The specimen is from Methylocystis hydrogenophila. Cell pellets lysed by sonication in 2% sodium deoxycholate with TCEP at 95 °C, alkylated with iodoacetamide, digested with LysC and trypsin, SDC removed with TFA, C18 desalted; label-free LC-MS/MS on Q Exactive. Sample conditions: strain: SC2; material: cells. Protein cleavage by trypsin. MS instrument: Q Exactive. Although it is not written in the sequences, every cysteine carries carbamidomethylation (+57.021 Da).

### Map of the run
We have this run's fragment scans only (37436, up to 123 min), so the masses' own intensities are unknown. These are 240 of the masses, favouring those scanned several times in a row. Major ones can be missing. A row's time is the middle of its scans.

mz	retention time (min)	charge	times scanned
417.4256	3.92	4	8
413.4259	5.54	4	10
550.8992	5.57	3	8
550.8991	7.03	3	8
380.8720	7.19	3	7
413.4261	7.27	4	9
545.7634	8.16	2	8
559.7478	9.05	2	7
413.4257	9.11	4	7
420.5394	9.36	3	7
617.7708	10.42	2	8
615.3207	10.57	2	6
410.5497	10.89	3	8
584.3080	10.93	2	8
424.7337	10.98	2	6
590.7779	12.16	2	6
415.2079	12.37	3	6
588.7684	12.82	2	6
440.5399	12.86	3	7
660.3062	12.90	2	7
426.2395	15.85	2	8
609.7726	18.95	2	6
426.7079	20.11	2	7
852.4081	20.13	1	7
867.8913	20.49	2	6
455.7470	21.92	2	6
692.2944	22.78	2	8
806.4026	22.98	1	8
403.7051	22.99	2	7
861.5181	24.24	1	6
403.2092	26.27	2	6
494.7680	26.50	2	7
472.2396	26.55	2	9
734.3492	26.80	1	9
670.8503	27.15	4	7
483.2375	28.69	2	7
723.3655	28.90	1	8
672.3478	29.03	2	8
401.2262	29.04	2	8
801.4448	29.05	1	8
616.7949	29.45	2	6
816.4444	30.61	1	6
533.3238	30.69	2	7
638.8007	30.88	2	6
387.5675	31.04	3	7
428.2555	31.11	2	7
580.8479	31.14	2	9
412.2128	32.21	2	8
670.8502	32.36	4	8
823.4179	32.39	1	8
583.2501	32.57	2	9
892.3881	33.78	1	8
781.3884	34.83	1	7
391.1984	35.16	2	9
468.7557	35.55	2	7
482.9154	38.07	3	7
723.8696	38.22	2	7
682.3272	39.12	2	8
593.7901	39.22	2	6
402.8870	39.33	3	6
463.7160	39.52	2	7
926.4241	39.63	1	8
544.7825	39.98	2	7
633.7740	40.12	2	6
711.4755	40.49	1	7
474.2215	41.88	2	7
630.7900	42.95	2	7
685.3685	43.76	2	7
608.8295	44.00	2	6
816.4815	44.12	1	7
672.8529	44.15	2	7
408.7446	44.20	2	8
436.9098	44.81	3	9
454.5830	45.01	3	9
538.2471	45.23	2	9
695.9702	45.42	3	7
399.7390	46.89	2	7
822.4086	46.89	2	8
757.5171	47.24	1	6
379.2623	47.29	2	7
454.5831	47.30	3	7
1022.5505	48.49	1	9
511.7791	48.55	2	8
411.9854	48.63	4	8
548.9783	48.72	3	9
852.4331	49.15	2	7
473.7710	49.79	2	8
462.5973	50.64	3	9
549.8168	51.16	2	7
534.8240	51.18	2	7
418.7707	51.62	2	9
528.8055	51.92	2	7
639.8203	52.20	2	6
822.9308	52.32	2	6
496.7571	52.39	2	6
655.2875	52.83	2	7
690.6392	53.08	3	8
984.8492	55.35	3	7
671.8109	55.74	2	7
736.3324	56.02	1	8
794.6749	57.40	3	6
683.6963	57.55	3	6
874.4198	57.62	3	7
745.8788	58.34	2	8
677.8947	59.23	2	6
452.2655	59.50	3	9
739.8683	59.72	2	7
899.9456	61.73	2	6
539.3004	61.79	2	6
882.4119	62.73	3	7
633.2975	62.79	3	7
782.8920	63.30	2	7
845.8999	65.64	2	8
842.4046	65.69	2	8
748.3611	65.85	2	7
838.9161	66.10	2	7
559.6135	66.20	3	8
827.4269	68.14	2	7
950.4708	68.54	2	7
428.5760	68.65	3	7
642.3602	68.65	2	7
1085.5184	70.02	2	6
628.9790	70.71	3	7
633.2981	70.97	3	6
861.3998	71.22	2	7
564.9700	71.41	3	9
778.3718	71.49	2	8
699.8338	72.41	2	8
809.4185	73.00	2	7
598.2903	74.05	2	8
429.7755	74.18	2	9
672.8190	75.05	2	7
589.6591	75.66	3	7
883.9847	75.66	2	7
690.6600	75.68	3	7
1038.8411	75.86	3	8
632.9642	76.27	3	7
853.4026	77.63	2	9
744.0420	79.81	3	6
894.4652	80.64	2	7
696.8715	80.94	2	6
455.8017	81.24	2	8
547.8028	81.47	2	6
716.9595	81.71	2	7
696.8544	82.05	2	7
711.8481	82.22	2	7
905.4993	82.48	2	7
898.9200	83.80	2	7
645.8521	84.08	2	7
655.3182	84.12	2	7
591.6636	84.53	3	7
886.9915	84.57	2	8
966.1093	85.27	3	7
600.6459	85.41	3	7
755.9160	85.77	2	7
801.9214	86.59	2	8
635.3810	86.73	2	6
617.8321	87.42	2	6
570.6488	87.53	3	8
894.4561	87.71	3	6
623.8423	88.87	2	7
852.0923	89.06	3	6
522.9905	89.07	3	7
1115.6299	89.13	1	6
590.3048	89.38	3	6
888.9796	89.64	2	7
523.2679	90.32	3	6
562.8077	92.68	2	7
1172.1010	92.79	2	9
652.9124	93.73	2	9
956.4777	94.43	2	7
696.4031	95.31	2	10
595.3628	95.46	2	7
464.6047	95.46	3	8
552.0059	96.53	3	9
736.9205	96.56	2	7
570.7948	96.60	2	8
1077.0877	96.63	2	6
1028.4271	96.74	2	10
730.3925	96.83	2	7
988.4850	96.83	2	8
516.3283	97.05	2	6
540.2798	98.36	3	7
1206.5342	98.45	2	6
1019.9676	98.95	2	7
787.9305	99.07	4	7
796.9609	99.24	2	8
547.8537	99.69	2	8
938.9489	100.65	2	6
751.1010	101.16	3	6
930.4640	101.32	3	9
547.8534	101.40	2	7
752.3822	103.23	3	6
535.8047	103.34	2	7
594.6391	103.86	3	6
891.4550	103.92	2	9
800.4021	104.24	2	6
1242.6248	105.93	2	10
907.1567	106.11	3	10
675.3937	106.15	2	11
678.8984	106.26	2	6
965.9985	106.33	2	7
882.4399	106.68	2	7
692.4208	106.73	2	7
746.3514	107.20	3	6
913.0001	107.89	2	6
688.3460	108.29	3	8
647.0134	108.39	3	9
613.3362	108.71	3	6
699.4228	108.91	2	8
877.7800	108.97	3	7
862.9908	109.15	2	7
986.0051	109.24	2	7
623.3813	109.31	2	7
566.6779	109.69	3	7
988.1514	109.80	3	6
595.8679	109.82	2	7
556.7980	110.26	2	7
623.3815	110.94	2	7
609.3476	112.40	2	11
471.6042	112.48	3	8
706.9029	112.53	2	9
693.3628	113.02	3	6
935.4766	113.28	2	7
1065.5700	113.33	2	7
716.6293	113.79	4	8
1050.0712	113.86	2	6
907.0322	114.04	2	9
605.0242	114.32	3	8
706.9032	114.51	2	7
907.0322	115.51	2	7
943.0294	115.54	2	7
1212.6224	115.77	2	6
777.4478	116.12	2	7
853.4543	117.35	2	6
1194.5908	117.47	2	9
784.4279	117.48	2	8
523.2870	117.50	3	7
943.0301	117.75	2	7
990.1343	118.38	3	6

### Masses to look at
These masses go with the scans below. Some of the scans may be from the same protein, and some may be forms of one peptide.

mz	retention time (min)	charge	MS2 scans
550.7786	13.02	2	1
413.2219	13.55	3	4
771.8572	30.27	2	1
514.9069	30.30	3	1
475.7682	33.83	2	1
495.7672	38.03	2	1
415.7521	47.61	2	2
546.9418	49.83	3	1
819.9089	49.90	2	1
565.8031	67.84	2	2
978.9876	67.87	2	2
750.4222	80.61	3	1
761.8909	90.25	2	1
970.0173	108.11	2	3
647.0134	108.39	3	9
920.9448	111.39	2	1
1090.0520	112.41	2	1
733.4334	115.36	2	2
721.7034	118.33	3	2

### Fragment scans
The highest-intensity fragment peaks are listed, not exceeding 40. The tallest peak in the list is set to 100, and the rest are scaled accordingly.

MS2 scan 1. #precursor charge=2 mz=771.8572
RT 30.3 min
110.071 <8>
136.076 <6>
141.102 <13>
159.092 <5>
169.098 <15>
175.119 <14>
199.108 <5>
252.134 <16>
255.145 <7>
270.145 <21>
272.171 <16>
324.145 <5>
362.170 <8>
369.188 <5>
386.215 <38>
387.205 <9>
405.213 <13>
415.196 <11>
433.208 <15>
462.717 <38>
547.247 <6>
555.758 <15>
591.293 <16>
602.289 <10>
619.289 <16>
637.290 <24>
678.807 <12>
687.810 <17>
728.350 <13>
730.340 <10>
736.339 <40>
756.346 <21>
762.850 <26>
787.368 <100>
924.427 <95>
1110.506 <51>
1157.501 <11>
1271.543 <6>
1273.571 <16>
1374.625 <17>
Possible peptides:
- APTYWHGQTDNPR	99%
Protein: DUF459 domain-containing protein (F7D13_15585, A0ABX6EKN7, Methylocystis rosea)
Peak identities:
- immonium H, 110.071
- immonium Y, 136.076
- a2, 141.102
- immonium W, 159.092
- b2, 169.098
- y1, 175.119
- int. PT, 199.108
- b3-H2O, 252.134
- y2-NH3, 255.145
- b3, 270.145
- y2, 272.171
- int. WH, 324.145
- int. PTY, 362.170
- y3-NH3, 369.188
- y3, 386.215
- a4, 405.213
- b4-H2O, 415.196
- b4, 433.208
- y8²⁺, 462.717
- y9-NH3²⁺, 547.247
- y9²⁺, 555.758
- a5, 591.293
- y5, 602.289
- b5, 619.289
- y10²⁺, 637.290
- y11-H2O²⁺, 678.807
- y11²⁺, 687.810
- a6, 728.350
- y12²⁺, 736.339
- b6, 756.346
- p-H2O²⁺, 762.850
- y7, 787.368
- y8, 924.427
- y9, 1110.506
- b10, 1157.501
- b11, 1271.543
- y10, 1273.571
- y11, 1374.625

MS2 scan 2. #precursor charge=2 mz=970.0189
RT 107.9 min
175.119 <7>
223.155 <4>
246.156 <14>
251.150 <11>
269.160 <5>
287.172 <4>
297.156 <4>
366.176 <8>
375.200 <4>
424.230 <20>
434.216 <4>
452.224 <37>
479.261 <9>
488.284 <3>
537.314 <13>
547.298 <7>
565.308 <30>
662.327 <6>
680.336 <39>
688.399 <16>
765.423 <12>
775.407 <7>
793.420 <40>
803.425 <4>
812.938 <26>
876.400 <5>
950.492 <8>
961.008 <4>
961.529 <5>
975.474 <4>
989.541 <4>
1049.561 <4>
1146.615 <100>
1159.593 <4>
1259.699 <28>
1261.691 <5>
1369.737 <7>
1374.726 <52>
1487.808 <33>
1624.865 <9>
Possible peptides:
- GGSIHLDLPVFDTVLEAR	99%
Protein: Succinate--CoA ligase [ADP-forming] subunit alpha (sucD, A0ABX6EH65, Methylocystis rosea)
Peak identities:
- y1, 175.119
- int. IH-CO, 223.155
- y2, 246.156
- int. IH, 251.150
- b4-H2O, 297.156
- int. HLD, 366.176
- y3, 375.200
- a5, 424.230
- b5-H2O, 434.216
- b5, 452.224
- int. IHLD, 479.261
- y4, 488.284
- a6, 537.314
- b6-H2O, 547.298
- b6, 565.308
- b7-H2O, 662.327
- b7, 680.336
- y6, 688.399
- a8, 765.423
- b8-H2O, 775.407
- b8, 793.420
- y7, 803.425
- y14²⁺, 812.938
- y8, 950.492
- p-H2O²⁺, 961.008
- b10, 989.541
- y9, 1049.561
- y10, 1146.615
- y11, 1259.699
- y12, 1374.726
- y13, 1487.808
- y14, 1624.865

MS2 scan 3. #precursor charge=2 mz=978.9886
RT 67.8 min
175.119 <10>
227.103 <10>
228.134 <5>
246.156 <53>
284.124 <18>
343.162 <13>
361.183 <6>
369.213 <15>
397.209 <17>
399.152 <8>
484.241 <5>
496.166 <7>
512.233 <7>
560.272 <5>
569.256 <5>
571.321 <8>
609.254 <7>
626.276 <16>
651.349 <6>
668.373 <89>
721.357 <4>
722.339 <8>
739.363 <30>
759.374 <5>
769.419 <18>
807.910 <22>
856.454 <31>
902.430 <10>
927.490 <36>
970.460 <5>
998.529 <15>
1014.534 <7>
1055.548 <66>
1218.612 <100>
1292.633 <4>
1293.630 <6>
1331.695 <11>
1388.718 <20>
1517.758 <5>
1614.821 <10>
Possible peptides: unidentified

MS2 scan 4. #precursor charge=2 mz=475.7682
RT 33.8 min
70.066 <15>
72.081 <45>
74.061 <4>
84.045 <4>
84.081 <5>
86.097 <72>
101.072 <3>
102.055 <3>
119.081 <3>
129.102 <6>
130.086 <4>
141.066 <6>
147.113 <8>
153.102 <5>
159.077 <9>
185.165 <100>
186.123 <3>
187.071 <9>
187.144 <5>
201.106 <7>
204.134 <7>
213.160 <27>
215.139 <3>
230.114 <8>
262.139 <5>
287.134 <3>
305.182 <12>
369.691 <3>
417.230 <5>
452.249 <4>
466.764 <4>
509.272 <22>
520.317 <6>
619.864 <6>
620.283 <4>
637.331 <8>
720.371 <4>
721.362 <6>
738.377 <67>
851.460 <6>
Possible peptides:
- VITQGFTGK	99%
Protein: Succinate--CoA ligase [ADP-forming] subunit alpha (sucD, A0ABX6EH65, Methylocystis rosea)
Peak identities:
- immonium V, 72.081
- immonium T, 74.061
- immonium Q-NH3, 84.045
- immonium K-NH3, 84.081
- immonium L/I, 86.097
- immonium Q, 101.072
- y1-H2O, 129.102
- y1-NH3, 130.086
- int. TG-H2O, 141.066
- y1, 147.113
- int. TG, 159.077
- a2, 185.165
- y2-H2O, 186.123
- int. IT-CO, 187.144
- y2, 204.134
- b2, 213.160
- int. IT, 215.139
- int. TQ, 230.114
- int. TQG, 287.134
- y3, 305.182
- y7²⁺, 369.691
- y8-H2O²⁺, 417.230
- y4, 452.249
- p-H2O²⁺, 466.764
- y5, 509.272
- y6, 637.331
- y7-H2O, 720.371
- y7, 738.377
- y8, 851.460

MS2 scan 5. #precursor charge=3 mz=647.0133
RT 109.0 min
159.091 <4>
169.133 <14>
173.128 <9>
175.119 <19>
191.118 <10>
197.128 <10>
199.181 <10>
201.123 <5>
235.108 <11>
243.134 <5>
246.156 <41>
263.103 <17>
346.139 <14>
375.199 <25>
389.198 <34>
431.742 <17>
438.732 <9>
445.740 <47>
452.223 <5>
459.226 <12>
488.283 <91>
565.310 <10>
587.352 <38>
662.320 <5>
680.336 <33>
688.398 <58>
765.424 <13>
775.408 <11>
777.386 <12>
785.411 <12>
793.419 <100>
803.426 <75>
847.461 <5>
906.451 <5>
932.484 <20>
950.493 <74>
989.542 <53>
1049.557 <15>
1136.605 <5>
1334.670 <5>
Same neutral mass as scan 2, in a different charge state. The peaks in common include that scan's y1, y2, y3, y4, y6, y7, y8 and y9.
Possible peptides:
- GGSIHLDLPVFDTVLEAR	99%
Protein: Succinate--CoA ligase [ADP-forming] subunit alpha (sucD, A0ABX6EH65, Methylocystis rosea)
Peak identities:
- int. PV-CO, 169.133
- int. SI-CO, 173.128
- y1, 175.119
- int. PV, 197.128
- int. SI, 201.123
- int. FD-CO, 235.108
- int. LE, 243.134
- y2, 246.156
- int. FD, 263.103
- y3, 375.199
- b9²⁺, 445.740
- b5, 452.223
- int. PVFD, 459.226
- y4, 488.283
- b6, 565.310
- y5, 587.352
- b7-H2O, 662.320
- b7, 680.336
- y6, 688.398
- a8, 765.424
- b8-H2O, 775.408
- y7-H2O, 785.411
- b8, 793.419
- y7, 803.426
- y8-H2O, 932.484
- y8, 950.493
- b10, 989.542
- y9, 1049.557
- b11, 1136.605
- b13-H2O, 1334.670

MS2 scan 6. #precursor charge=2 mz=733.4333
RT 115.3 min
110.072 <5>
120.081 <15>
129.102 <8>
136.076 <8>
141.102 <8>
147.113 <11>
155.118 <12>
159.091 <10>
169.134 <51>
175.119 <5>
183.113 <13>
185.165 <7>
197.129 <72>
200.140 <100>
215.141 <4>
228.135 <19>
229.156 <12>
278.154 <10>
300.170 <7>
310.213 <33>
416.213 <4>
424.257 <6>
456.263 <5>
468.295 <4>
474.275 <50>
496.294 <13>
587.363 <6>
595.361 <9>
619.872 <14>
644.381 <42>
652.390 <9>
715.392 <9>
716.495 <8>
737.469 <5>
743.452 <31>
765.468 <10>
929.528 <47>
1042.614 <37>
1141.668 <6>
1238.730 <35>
Possible peptides:
- NIPVIWVGLPVMK	99%
Protein: DUF459 domain-containing protein (F7D13_15585, A0ABX6EKN7, Methylocystis rosea)
Peak identities:
- y1-H2O, 129.102
- y1, 147.113
- immonium W, 159.091
- int. PV-CO, 169.134
- int. PV, 197.129
- a2, 200.140
- b2, 228.135
- y2, 278.154
- int. IW, 300.170
- int. IPV, 310.213
- b4, 424.257
- y4-H2O, 456.263
- y4, 474.275
- int. PVIW, 496.294
- y5, 587.363
- int. PVIWV, 595.361
- y11²⁺, 619.872
- y6, 644.381
- y7, 743.452
- y8, 929.528
- y9, 1042.614
- y11, 1238.730

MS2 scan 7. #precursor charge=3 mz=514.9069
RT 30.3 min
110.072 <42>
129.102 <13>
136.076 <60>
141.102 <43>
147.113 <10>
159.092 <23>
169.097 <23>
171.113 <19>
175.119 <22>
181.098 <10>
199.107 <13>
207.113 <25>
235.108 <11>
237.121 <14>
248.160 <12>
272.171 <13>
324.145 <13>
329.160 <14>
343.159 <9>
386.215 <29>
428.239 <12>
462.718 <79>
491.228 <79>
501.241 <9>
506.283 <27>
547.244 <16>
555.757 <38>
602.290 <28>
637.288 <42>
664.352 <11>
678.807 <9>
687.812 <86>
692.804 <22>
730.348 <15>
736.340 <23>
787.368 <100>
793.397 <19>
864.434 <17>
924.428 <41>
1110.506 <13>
Same neutral mass as scan 1, in a different charge state and at about the same time. Shared peaks include that scan's y7, y8, y8²⁺, y9, y9²⁺, y10²⁺, y11²⁺ and y12²⁺.
Possible peptides:
- APTYWHGQTDNPR	99%
Protein: DUF459 domain-containing protein (F7D13_15585, A0ABX6EKN7, Methylocystis rosea)
Peak identities:
- immonium H, 110.072
- immonium Y, 136.076
- a2, 141.102
- immonium W, 159.092
- b2, 169.097
- int. PT-CO, 171.113
- y1, 175.119
- int. PT-H2O, 181.098
- int. PT, 199.107
- y2, 272.171
- int. WH, 324.145
- y3, 386.215
- y8²⁺, 462.718
- y12³⁺, 491.228
- y4, 501.241
- y9-NH3²⁺, 547.244
- y9²⁺, 555.757
- y5, 602.290
- y10²⁺, 637.288
- y11-H2O²⁺, 678.807
- y11²⁺, 687.812
- y6, 730.348
- y12²⁺, 736.340
- y7, 787.368
- y8, 924.428
- y9, 1110.506

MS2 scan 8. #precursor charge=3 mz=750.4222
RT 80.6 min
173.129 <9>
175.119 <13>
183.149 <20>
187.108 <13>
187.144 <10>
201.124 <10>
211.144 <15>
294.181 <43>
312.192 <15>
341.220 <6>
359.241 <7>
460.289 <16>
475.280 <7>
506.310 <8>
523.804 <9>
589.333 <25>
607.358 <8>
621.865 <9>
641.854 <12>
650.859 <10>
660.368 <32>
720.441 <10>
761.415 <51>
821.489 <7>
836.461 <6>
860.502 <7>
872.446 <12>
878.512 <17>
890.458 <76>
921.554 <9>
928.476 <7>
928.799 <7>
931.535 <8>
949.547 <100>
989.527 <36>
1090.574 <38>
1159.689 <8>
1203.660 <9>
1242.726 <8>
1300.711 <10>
Possible peptides:
- LLAHATLTGAPLTVETAETAIR	99%
Protein: Chromosomal replication initiator protein DnaA (dnaA, A0A3G8M2X3, Methylocystis rosea)
Peak identities:
- int. TV-CO, 173.129
- y1, 175.119
- int. PL-CO, 183.149
- int. TV, 201.124
- int. PL, 211.144
- int. PLT-H2O, 294.181
- int. PLT, 312.192
- y3, 359.241
- y4, 460.289
- b10²⁺, 475.280
- b5, 506.310
- b11²⁺, 523.804
- y5, 589.333
- b6, 607.358
- b13-H2O²⁺, 621.865
- y12-H2O²⁺, 641.854
- y12²⁺, 650.859
- y6, 660.368
- b7, 720.441
- y7, 761.415
- b8, 821.489
- b9-H2O, 860.502
- y8-H2O, 872.446
- b9, 878.512
- y8, 890.458
- a10, 921.554
- b10-H2O, 931.535
- b10, 949.547
- y9, 989.527
- y10, 1090.574
- b12, 1159.689
- y11, 1203.660
- b13-H2O, 1242.726
- y12, 1300.711

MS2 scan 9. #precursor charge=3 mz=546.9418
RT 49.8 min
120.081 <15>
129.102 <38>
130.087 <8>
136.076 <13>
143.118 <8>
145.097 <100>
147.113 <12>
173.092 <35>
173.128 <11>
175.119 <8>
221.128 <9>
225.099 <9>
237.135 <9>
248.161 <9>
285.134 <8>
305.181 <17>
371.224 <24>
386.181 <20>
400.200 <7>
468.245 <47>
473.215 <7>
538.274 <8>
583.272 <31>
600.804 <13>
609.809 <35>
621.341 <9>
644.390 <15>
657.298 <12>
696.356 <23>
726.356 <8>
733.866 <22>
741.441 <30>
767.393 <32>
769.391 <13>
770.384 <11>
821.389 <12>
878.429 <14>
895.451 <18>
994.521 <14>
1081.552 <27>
Possible peptides:
- TATFHSVQALDYGTK	99%
Protein: Succinate--CoA ligase [ADP-forming] subunit alpha (sucD, A0ABX6EH65, Methylocystis rosea)
Peak identities:
- immonium F, 120.081
- y1-H2O, 129.102
- y1-NH3, 130.087
- immonium Y, 136.076
- a2, 145.097
- y1, 147.113
- b2, 173.092
- int. HS, 225.099
- y2, 248.161
- int. FH, 285.134
- y3, 305.181
- int. TFH, 386.181
- y4, 468.245
- int. TFHS, 473.215
- y5, 583.272
- y11-H2O²⁺, 600.804
- y11²⁺, 609.809
- y6, 696.356
- b7-H2O, 726.356
- y13²⁺, 733.866
- y7, 767.393
- y14²⁺, 769.391
- y8-NH3, 878.429
- y8, 895.451
- y9, 994.521
- y10, 1081.552
Further peaks fit a co-eluting peptide: HETFAALKPPFKPR, 3+, precursor 546.97. Ions: y1 175.119, y5 644.390, b6 657.298, y6 741.441, b7 770.384

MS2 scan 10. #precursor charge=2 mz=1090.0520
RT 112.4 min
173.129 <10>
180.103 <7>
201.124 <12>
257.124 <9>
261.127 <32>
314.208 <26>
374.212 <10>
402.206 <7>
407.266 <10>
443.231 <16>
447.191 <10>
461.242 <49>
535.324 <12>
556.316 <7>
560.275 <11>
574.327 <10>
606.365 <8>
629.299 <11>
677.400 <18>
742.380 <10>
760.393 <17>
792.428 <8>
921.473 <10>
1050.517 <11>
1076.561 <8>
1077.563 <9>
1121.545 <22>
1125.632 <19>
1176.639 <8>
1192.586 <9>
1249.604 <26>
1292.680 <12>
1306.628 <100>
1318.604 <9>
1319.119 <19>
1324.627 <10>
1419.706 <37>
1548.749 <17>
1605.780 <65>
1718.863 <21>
Possible peptides:
- SIIM(+15.99)IGEIGGAAEEDAAQFLK	99%
Protein: Succinate--CoA ligase [ADP-forming] subunit alpha (sucD, A0ABX6EH65, Methylocystis rosea)
Peak identities:
- a2, 173.129
- b2, 201.124
- int. GGAA, 257.124
- int. IM(+15.99), 261.127
- b3, 314.208
- int. IIM(+15.99), 374.212
- y3, 407.266
- b4-H2O, 443.231
- int. M(+15.99)IGE, 447.191
- b4, 461.242
- y4, 535.324
- b5-H2O, 556.316
- b5, 574.327
- y5, 606.365
- y6, 677.400
- b7-H2O, 742.380
- b7, 760.393
- y7, 792.428
- y8, 921.473
- y9, 1050.517
- y10, 1121.545
- y11, 1192.586
- y12, 1249.604
- y13, 1306.628
- y14, 1419.706
- y15, 1548.749
- y16, 1605.780
- y17, 1718.863

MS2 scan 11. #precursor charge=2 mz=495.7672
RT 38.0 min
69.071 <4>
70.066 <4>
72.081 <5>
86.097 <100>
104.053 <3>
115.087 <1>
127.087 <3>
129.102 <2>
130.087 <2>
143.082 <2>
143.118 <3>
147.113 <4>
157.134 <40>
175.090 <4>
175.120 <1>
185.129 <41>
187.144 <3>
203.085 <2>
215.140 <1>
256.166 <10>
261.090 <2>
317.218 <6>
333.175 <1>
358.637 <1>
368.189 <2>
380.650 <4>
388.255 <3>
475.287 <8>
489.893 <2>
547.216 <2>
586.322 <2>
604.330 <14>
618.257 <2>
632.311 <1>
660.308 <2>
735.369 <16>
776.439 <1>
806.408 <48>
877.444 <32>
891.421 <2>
Possible peptides:
- IAAMESAGIK	99%
Protein: Succinate--CoA ligase [ADP-forming] subunit alpha (sucD, A0ABX6EH65, Methylocystis rosea)
Peak identities:
- immonium L/I, 86.097
- immonium M, 104.053
- int. AA-CO, 115.087
- y1-H2O, 129.102
- y1-NH3, 130.087
- int. AA, 143.082
- y1, 147.113
- a2, 157.134
- int. AM-CO, 175.090
- b2, 185.129
- int. AM, 203.085
- b3, 256.166
- int. ME, 261.090
- y3, 317.218
- y7²⁺, 368.189
- y4, 388.255
- y5, 475.287
- y6-H2O, 586.322
- y6, 604.330
- y7, 735.369
- y8, 806.408
- y9, 877.444

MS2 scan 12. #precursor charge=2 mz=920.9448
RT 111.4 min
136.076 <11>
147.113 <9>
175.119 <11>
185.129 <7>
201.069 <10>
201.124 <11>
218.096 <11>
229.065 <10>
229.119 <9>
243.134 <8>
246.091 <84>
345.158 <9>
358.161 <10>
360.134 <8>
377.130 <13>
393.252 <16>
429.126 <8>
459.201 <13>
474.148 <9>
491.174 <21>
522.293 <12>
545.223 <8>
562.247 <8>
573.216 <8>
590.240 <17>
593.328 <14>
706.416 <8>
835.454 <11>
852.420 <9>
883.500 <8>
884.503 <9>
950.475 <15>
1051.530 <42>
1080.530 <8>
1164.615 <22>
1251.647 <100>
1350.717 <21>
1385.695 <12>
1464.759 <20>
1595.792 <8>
Possible peptides:
- MNMNVSLTEELADFVK	99%
Protein: CopG family transcriptional regulator (LMG27198_40070, A0A9W6LTR9, Methylocystis echinoides)
Peak identities:
- y1, 147.113
- int. LA, 185.129
- int. SL, 201.124
- a2, 218.096
- b2-NH3, 229.065
- int. EL, 243.134
- b2, 246.091
- int. MNV, 345.158
- int. NMN, 360.134
- b3, 377.130
- y3, 393.252
- int. NMNV, 459.201
- b4-NH3, 474.148
- b4, 491.174
- a5, 562.247
- b5-NH3, 573.216
- b5, 590.240
- y8, 950.475
- y9, 1051.530
- y10, 1164.615
- y11, 1251.647
- y12, 1350.717
- y13, 1464.759
- y14, 1595.792

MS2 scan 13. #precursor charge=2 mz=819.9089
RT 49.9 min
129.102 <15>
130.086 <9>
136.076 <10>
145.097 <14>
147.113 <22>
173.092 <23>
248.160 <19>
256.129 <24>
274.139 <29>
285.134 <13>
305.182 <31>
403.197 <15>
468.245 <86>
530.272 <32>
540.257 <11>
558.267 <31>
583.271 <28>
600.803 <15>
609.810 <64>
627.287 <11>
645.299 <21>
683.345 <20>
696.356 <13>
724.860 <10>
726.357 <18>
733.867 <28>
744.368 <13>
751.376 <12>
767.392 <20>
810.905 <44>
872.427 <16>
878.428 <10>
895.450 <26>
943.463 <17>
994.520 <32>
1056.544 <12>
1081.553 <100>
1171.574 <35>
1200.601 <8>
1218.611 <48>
Same neutral mass as scan 9, at another charge and at about the same time. The peaks in common include scan 9's y5, y6, y7, y8, y9, y10, y11²⁺ and y13²⁺.
Possible peptides:
- TATFHSVQALDYGTK	99%
Protein: Succinate--CoA ligase [ADP-forming] subunit alpha (sucD, A0ABX6EH65, Methylocystis rosea)
Peak identities:
- y1-H2O, 129.102
- y1-NH3, 130.086
- immonium Y, 136.076
- a2, 145.097
- y1, 147.113
- b2, 173.092
- y2, 248.160
- b3-H2O, 256.129
- b3, 274.139
- int. FH, 285.134
- y3, 305.182
- b4-H2O, 403.197
- y4, 468.245
- a5, 530.272
- b5-H2O, 540.257
- b5, 558.267
- y5, 583.271
- y11-H2O²⁺, 600.803
- y11²⁺, 609.810
- b6-H2O, 627.287
- b6, 645.299
- y12²⁺, 683.345
- y6, 696.356
- y13-H2O²⁺, 724.860
- b7-H2O, 726.357
- y13²⁺, 733.867
- b7, 744.368
- y7, 767.392
- p-H2O²⁺, 810.905
- b8, 872.427
- y8-NH3, 878.428
- y8, 895.450
- b9, 943.463
- y9, 994.520
- b10, 1056.544
- y10, 1081.553
- b11, 1171.574
- y11-H2O, 1200.601
- y11, 1218.611

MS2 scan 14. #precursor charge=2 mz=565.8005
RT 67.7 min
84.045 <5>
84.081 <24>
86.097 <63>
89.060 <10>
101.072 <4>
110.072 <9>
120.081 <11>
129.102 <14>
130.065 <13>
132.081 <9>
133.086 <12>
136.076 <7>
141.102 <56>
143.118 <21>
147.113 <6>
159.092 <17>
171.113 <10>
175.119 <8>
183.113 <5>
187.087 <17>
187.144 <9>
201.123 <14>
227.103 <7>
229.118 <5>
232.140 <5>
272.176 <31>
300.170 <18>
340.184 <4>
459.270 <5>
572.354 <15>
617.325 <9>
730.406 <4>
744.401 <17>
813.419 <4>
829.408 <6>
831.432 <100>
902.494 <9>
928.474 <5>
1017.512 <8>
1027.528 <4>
Possible peptides:
- LWSGDLNLGR	99%
Protein: Uncharacterized protein (EHO51_00715, A0A3G8M172, Methylocystis rosea)
Peak identities:
- immonium L/I, 86.097
- int. LG-CO, 143.118
- immonium W, 159.092
- int. LG, 171.113
- y1, 175.119
- int. DL-CO, 201.123
- int. DL, 229.118
- y2, 232.140
- a2, 272.176
- b2, 300.170
- y4, 459.270
- y5, 572.354
- y7, 744.401
- y8-H2O, 813.419
- y8, 831.432
- y9, 1017.512

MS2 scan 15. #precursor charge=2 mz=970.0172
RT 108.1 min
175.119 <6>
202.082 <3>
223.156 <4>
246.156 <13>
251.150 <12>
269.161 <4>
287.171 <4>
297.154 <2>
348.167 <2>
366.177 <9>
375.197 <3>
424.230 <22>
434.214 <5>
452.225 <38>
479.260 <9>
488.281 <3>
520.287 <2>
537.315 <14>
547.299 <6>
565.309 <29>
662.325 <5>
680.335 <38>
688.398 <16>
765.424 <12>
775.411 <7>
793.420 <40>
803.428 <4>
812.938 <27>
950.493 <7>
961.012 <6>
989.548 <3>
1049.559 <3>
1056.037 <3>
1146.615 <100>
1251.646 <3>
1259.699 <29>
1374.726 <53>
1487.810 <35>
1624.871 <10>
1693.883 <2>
The same neutral mass as scan 5, in a different charge state. Shared peaks include scan 5's y1, y2, y3, y4, y6, y7, y8 and y9.
Possible peptides:
- GGSIHLDLPVFDTVLEAR	99%
Protein: Succinate--CoA ligase [ADP-forming] subunit alpha (sucD, A0ABX6EH65, Methylocystis rosea)
Peak identities:
- y1, 175.119
- b3, 202.082
- int. IH-CO, 223.156
- y2, 246.156
- int. IH, 251.150
- b4-H2O, 297.154
- int. HLD, 366.177
- y3, 375.197
- a5, 424.230
- b5-H2O, 434.214
- b5, 452.225
- int. IHLD, 479.260
- y4, 488.281
- a6, 537.315
- b6-H2O, 547.299
- b6, 565.309
- b7-H2O, 662.325
- b7, 680.335
- y6, 688.398
- a8, 765.424
- b8-H2O, 775.411
- b8, 793.420
- y7, 803.428
- y14²⁺, 812.938
- y8, 950.493
- p-H2O²⁺, 961.012
- b10, 989.548
- y9, 1049.559
- y10, 1146.615
- b12, 1251.646
- y11, 1259.699
- y12, 1374.726
- y13, 1487.810
- y14, 1624.871
- b16, 1693.883

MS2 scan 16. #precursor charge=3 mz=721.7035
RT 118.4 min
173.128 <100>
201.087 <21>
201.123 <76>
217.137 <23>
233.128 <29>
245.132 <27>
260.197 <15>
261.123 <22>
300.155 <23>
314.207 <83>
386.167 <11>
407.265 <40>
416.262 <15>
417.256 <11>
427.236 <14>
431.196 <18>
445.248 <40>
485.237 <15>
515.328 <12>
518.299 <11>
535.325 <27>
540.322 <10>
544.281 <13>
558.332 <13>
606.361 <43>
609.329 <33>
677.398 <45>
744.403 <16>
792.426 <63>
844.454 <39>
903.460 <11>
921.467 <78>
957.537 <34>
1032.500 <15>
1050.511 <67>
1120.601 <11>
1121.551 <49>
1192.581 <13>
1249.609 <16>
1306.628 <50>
Compared with scan 10, the neutral mass is about 16.00 Da lighter. Shared peaks include that scan's y6, y7, y8, y9, y10, y11, y12 and y13. Shifted by that mass: scan 10's b4 to 445.248, b5 to 558.332, b7 to 744.403.
Possible peptides:
- SIIMIGEIGGAAEEDAAQFLK	99%
Protein: Succinate--CoA ligase [ADP-forming] subunit alpha (sucD, A0ABX6EH65, Methylocystis rosea)
Peak identities:
- a2, 173.128
- int. AE, 201.087
- b2, 201.123
- int. IM-CO, 217.137
- int. IM, 245.132
- y2, 260.197
- int. IGE, 300.155
- b3, 314.207
- int. DAAQ, 386.167
- y3, 407.265
- a4, 417.256
- b4-H2O, 427.236
- int. MIGE, 431.196
- b4, 445.248
- y4-NH3, 518.299
- y4, 535.325
- b5-H2O, 540.322
- b5, 558.332
- y5, 606.361
- y6, 677.398
- b7, 744.403
- y7, 792.426
- y8-H2O, 903.460
- y8, 921.467
- y9-H2O, 1032.500
- y9, 1050.511
- y10, 1121.551
- y11, 1192.581
- y12, 1249.609
- y13, 1306.628

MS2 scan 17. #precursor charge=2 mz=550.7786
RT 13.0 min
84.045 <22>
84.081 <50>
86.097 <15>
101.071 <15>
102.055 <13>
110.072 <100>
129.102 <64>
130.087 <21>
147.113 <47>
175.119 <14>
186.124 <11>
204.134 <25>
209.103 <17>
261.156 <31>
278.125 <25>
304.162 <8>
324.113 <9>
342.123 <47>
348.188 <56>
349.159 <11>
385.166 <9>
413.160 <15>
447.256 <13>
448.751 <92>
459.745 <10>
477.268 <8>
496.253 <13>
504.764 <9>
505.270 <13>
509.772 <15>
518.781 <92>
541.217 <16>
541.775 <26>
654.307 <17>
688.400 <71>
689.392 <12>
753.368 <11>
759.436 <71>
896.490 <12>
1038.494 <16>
Possible peptides:
- M(+15.99)GHAGAIVSGGK	99%
Protein: Succinate--CoA ligase [ADP-forming] subunit alpha (sucD, A0ABX6EH65, Methylocystis rosea)
Peak identities:
- immonium K-NH3, 84.081
- immonium L/I, 86.097
- immonium H, 110.072
- y1-H2O, 129.102
- y1-NH3, 130.087
- y1, 147.113
- y2-H2O, 186.124
- y2, 204.134
- int. HA, 209.103
- y3, 261.156
- b3-CH4SO, 278.125
- b3-H2O, 324.113
- b3, 342.123
- y4, 348.188
- b4-CH4SO, 349.159
- a4, 385.166
- b4, 413.160
- y5, 447.256
- y10²⁺, 448.751
- p-CH4SO²⁺, 518.781
- b6, 541.217
- p-H2O²⁺, 541.775
- b7, 654.307
- y8, 688.400
- b8, 753.368
- y9, 759.436
- y10, 896.490

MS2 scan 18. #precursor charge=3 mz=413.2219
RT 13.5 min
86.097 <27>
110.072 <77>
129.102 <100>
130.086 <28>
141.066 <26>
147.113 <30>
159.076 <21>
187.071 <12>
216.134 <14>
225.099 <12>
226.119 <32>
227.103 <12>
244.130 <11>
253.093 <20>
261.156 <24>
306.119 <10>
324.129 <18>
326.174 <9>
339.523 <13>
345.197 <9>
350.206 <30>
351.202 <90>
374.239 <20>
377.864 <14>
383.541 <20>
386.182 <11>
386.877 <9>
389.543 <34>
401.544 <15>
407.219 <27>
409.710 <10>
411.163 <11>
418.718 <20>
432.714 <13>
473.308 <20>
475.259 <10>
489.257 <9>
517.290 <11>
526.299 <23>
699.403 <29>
Possible peptides: unassigned

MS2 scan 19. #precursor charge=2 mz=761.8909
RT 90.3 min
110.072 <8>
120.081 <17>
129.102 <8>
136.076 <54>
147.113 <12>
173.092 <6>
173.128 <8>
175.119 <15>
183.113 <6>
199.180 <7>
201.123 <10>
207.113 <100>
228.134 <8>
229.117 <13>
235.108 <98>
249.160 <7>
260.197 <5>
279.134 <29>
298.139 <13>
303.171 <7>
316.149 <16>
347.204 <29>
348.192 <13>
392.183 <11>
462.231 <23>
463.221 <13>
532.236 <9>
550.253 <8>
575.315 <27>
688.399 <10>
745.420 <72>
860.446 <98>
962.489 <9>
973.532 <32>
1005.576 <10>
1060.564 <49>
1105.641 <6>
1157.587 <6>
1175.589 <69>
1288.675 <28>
Possible peptides:
- AYLDSIDGLIDTAR	99%
Protein: Uncharacterized protein (EHO51_00715, A0A3G8M172, Methylocystis rosea)
Peak identities:
- immonium Y, 136.076
- int. TA, 173.092
- int. SI-CO, 173.128
- y1, 175.119
- int. SI-H2O, 183.113
- int. SI, 201.123
- a2, 207.113
- int. LD, 229.117
- b2, 235.108
- int. LDS-H2O, 298.139
- int. LDS, 316.149
- y3, 347.204
- b3, 348.192
- int. YLD, 392.183
- y4, 462.231
- b4, 463.221
- b5-H2O, 532.236
- b5, 550.253
- y5, 575.315
- y6, 688.399
- y7, 745.420
- y8, 860.446
- y9, 973.532
- y10, 1060.564
- y11-H2O, 1157.587
- y11, 1175.589
- y12, 1288.675

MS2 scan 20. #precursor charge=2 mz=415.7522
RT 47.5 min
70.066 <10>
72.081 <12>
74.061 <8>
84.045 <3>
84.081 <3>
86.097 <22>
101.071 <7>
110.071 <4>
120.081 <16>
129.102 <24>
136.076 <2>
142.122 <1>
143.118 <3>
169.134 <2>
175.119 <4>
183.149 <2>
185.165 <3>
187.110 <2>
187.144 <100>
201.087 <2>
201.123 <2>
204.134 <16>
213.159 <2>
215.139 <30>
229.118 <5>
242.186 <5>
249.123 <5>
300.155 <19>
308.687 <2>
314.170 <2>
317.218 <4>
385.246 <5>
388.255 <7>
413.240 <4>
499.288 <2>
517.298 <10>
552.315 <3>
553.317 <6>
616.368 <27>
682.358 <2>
Possible peptides:
- TLVEALKG	99%
Protein: Succinate--CoA ligase [ADP-forming] subunit alpha (sucD, A0ABX6EH65, Methylocystis rosea)
Peak identities:
- immonium V, 72.081
- a1, 74.061
- immonium E-H2O, 84.045
- immonium K-NH3, 84.081
- immonium L/I, 86.097
- int. LV-CO, 185.165
- y2-NH3, 187.110
- a2, 187.144
- int. EA, 201.087
- int. VE-CO, 201.123
- y2, 204.134
- int. LV, 213.159
- b2, 215.139
- int. VE, 229.118
- int. LK, 242.186
- int. VEA, 300.155
- y6²⁺, 308.687
- int. EAL, 314.170
- y3, 317.218
- y4, 388.255
- int. LVEA, 413.240
- y5-H2O, 499.288
- y5, 517.298
- y6, 616.368

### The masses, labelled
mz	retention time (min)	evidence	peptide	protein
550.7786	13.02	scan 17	M(+15.99)GHAGAIVSGGK	sucD
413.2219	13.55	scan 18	unknown	-
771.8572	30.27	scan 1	APTYWHGQTDNPR	DUF459 domain-containing protein (A0ABX6EKN7)
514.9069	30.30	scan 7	APTYWHGQTDNPR	DUF459 domain-containing protein (A0ABX6EKN7)
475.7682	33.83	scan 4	VITQGFTGK	sucD
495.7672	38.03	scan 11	IAAMESAGIK	sucD
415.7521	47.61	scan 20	TLVEALKG	sucD
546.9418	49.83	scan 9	TATFHSVQALDYGTK	sucD
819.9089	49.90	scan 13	TATFHSVQALDYGTK	sucD
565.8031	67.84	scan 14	LWSGDLNLGR	Uncharacterized protein (A0A3G8M172)
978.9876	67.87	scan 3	unknown	-
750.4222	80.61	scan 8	LLAHATLTGAPLTVETAETAIR	dnaA
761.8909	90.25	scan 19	AYLDSIDGLIDTAR	Uncharacterized protein (A0A3G8M172)
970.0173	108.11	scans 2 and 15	GGSIHLDLPVFDTVLEAR	sucD
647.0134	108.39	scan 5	GGSIHLDLPVFDTVLEAR	sucD
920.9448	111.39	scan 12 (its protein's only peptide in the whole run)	MNMNVSLTEELADFVK	CopG family transcriptional regulator (A0A9W6LTR9) (rests on one peptide)
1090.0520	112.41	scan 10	SIIM(+15.99)IGEIGGAAEEDAAQFLK	sucD
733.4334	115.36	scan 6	NIPVIWVGLPVMK	DUF459 domain-containing protein (A0ABX6EKN7)
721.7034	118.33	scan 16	SIIMIGEIGGAAEEDAAQFLK	sucD

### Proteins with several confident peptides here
- Scans 1, 6 and 7: 2 peptides of DUF459 domain-containing protein (F7D13_15585, A0ABX6EKN7, Methylocystis rosea). These scans cover residues 69-81 and 214-226 of its 438 residues.
- Scans 2, 4, 5, 9, 10, 11, 13, 15, 16, 17 and 20: 7 peptides of Succinate--CoA ligase [ADP-forming] subunit alpha (sucD, A0ABX6EH65, Methylocystis rosea). These scans cover residues 11-34, 44-61, 203-223, 249-260, 267-276 and 287-294 of its 294 residues.
- Scans 14 and 19: 2 peptides of Uncharacterized protein (EHO51_00715, A0A3G8M172, Methylocystis rosea). These scans cover residues 33-42 and 194-207 of its 735 residues.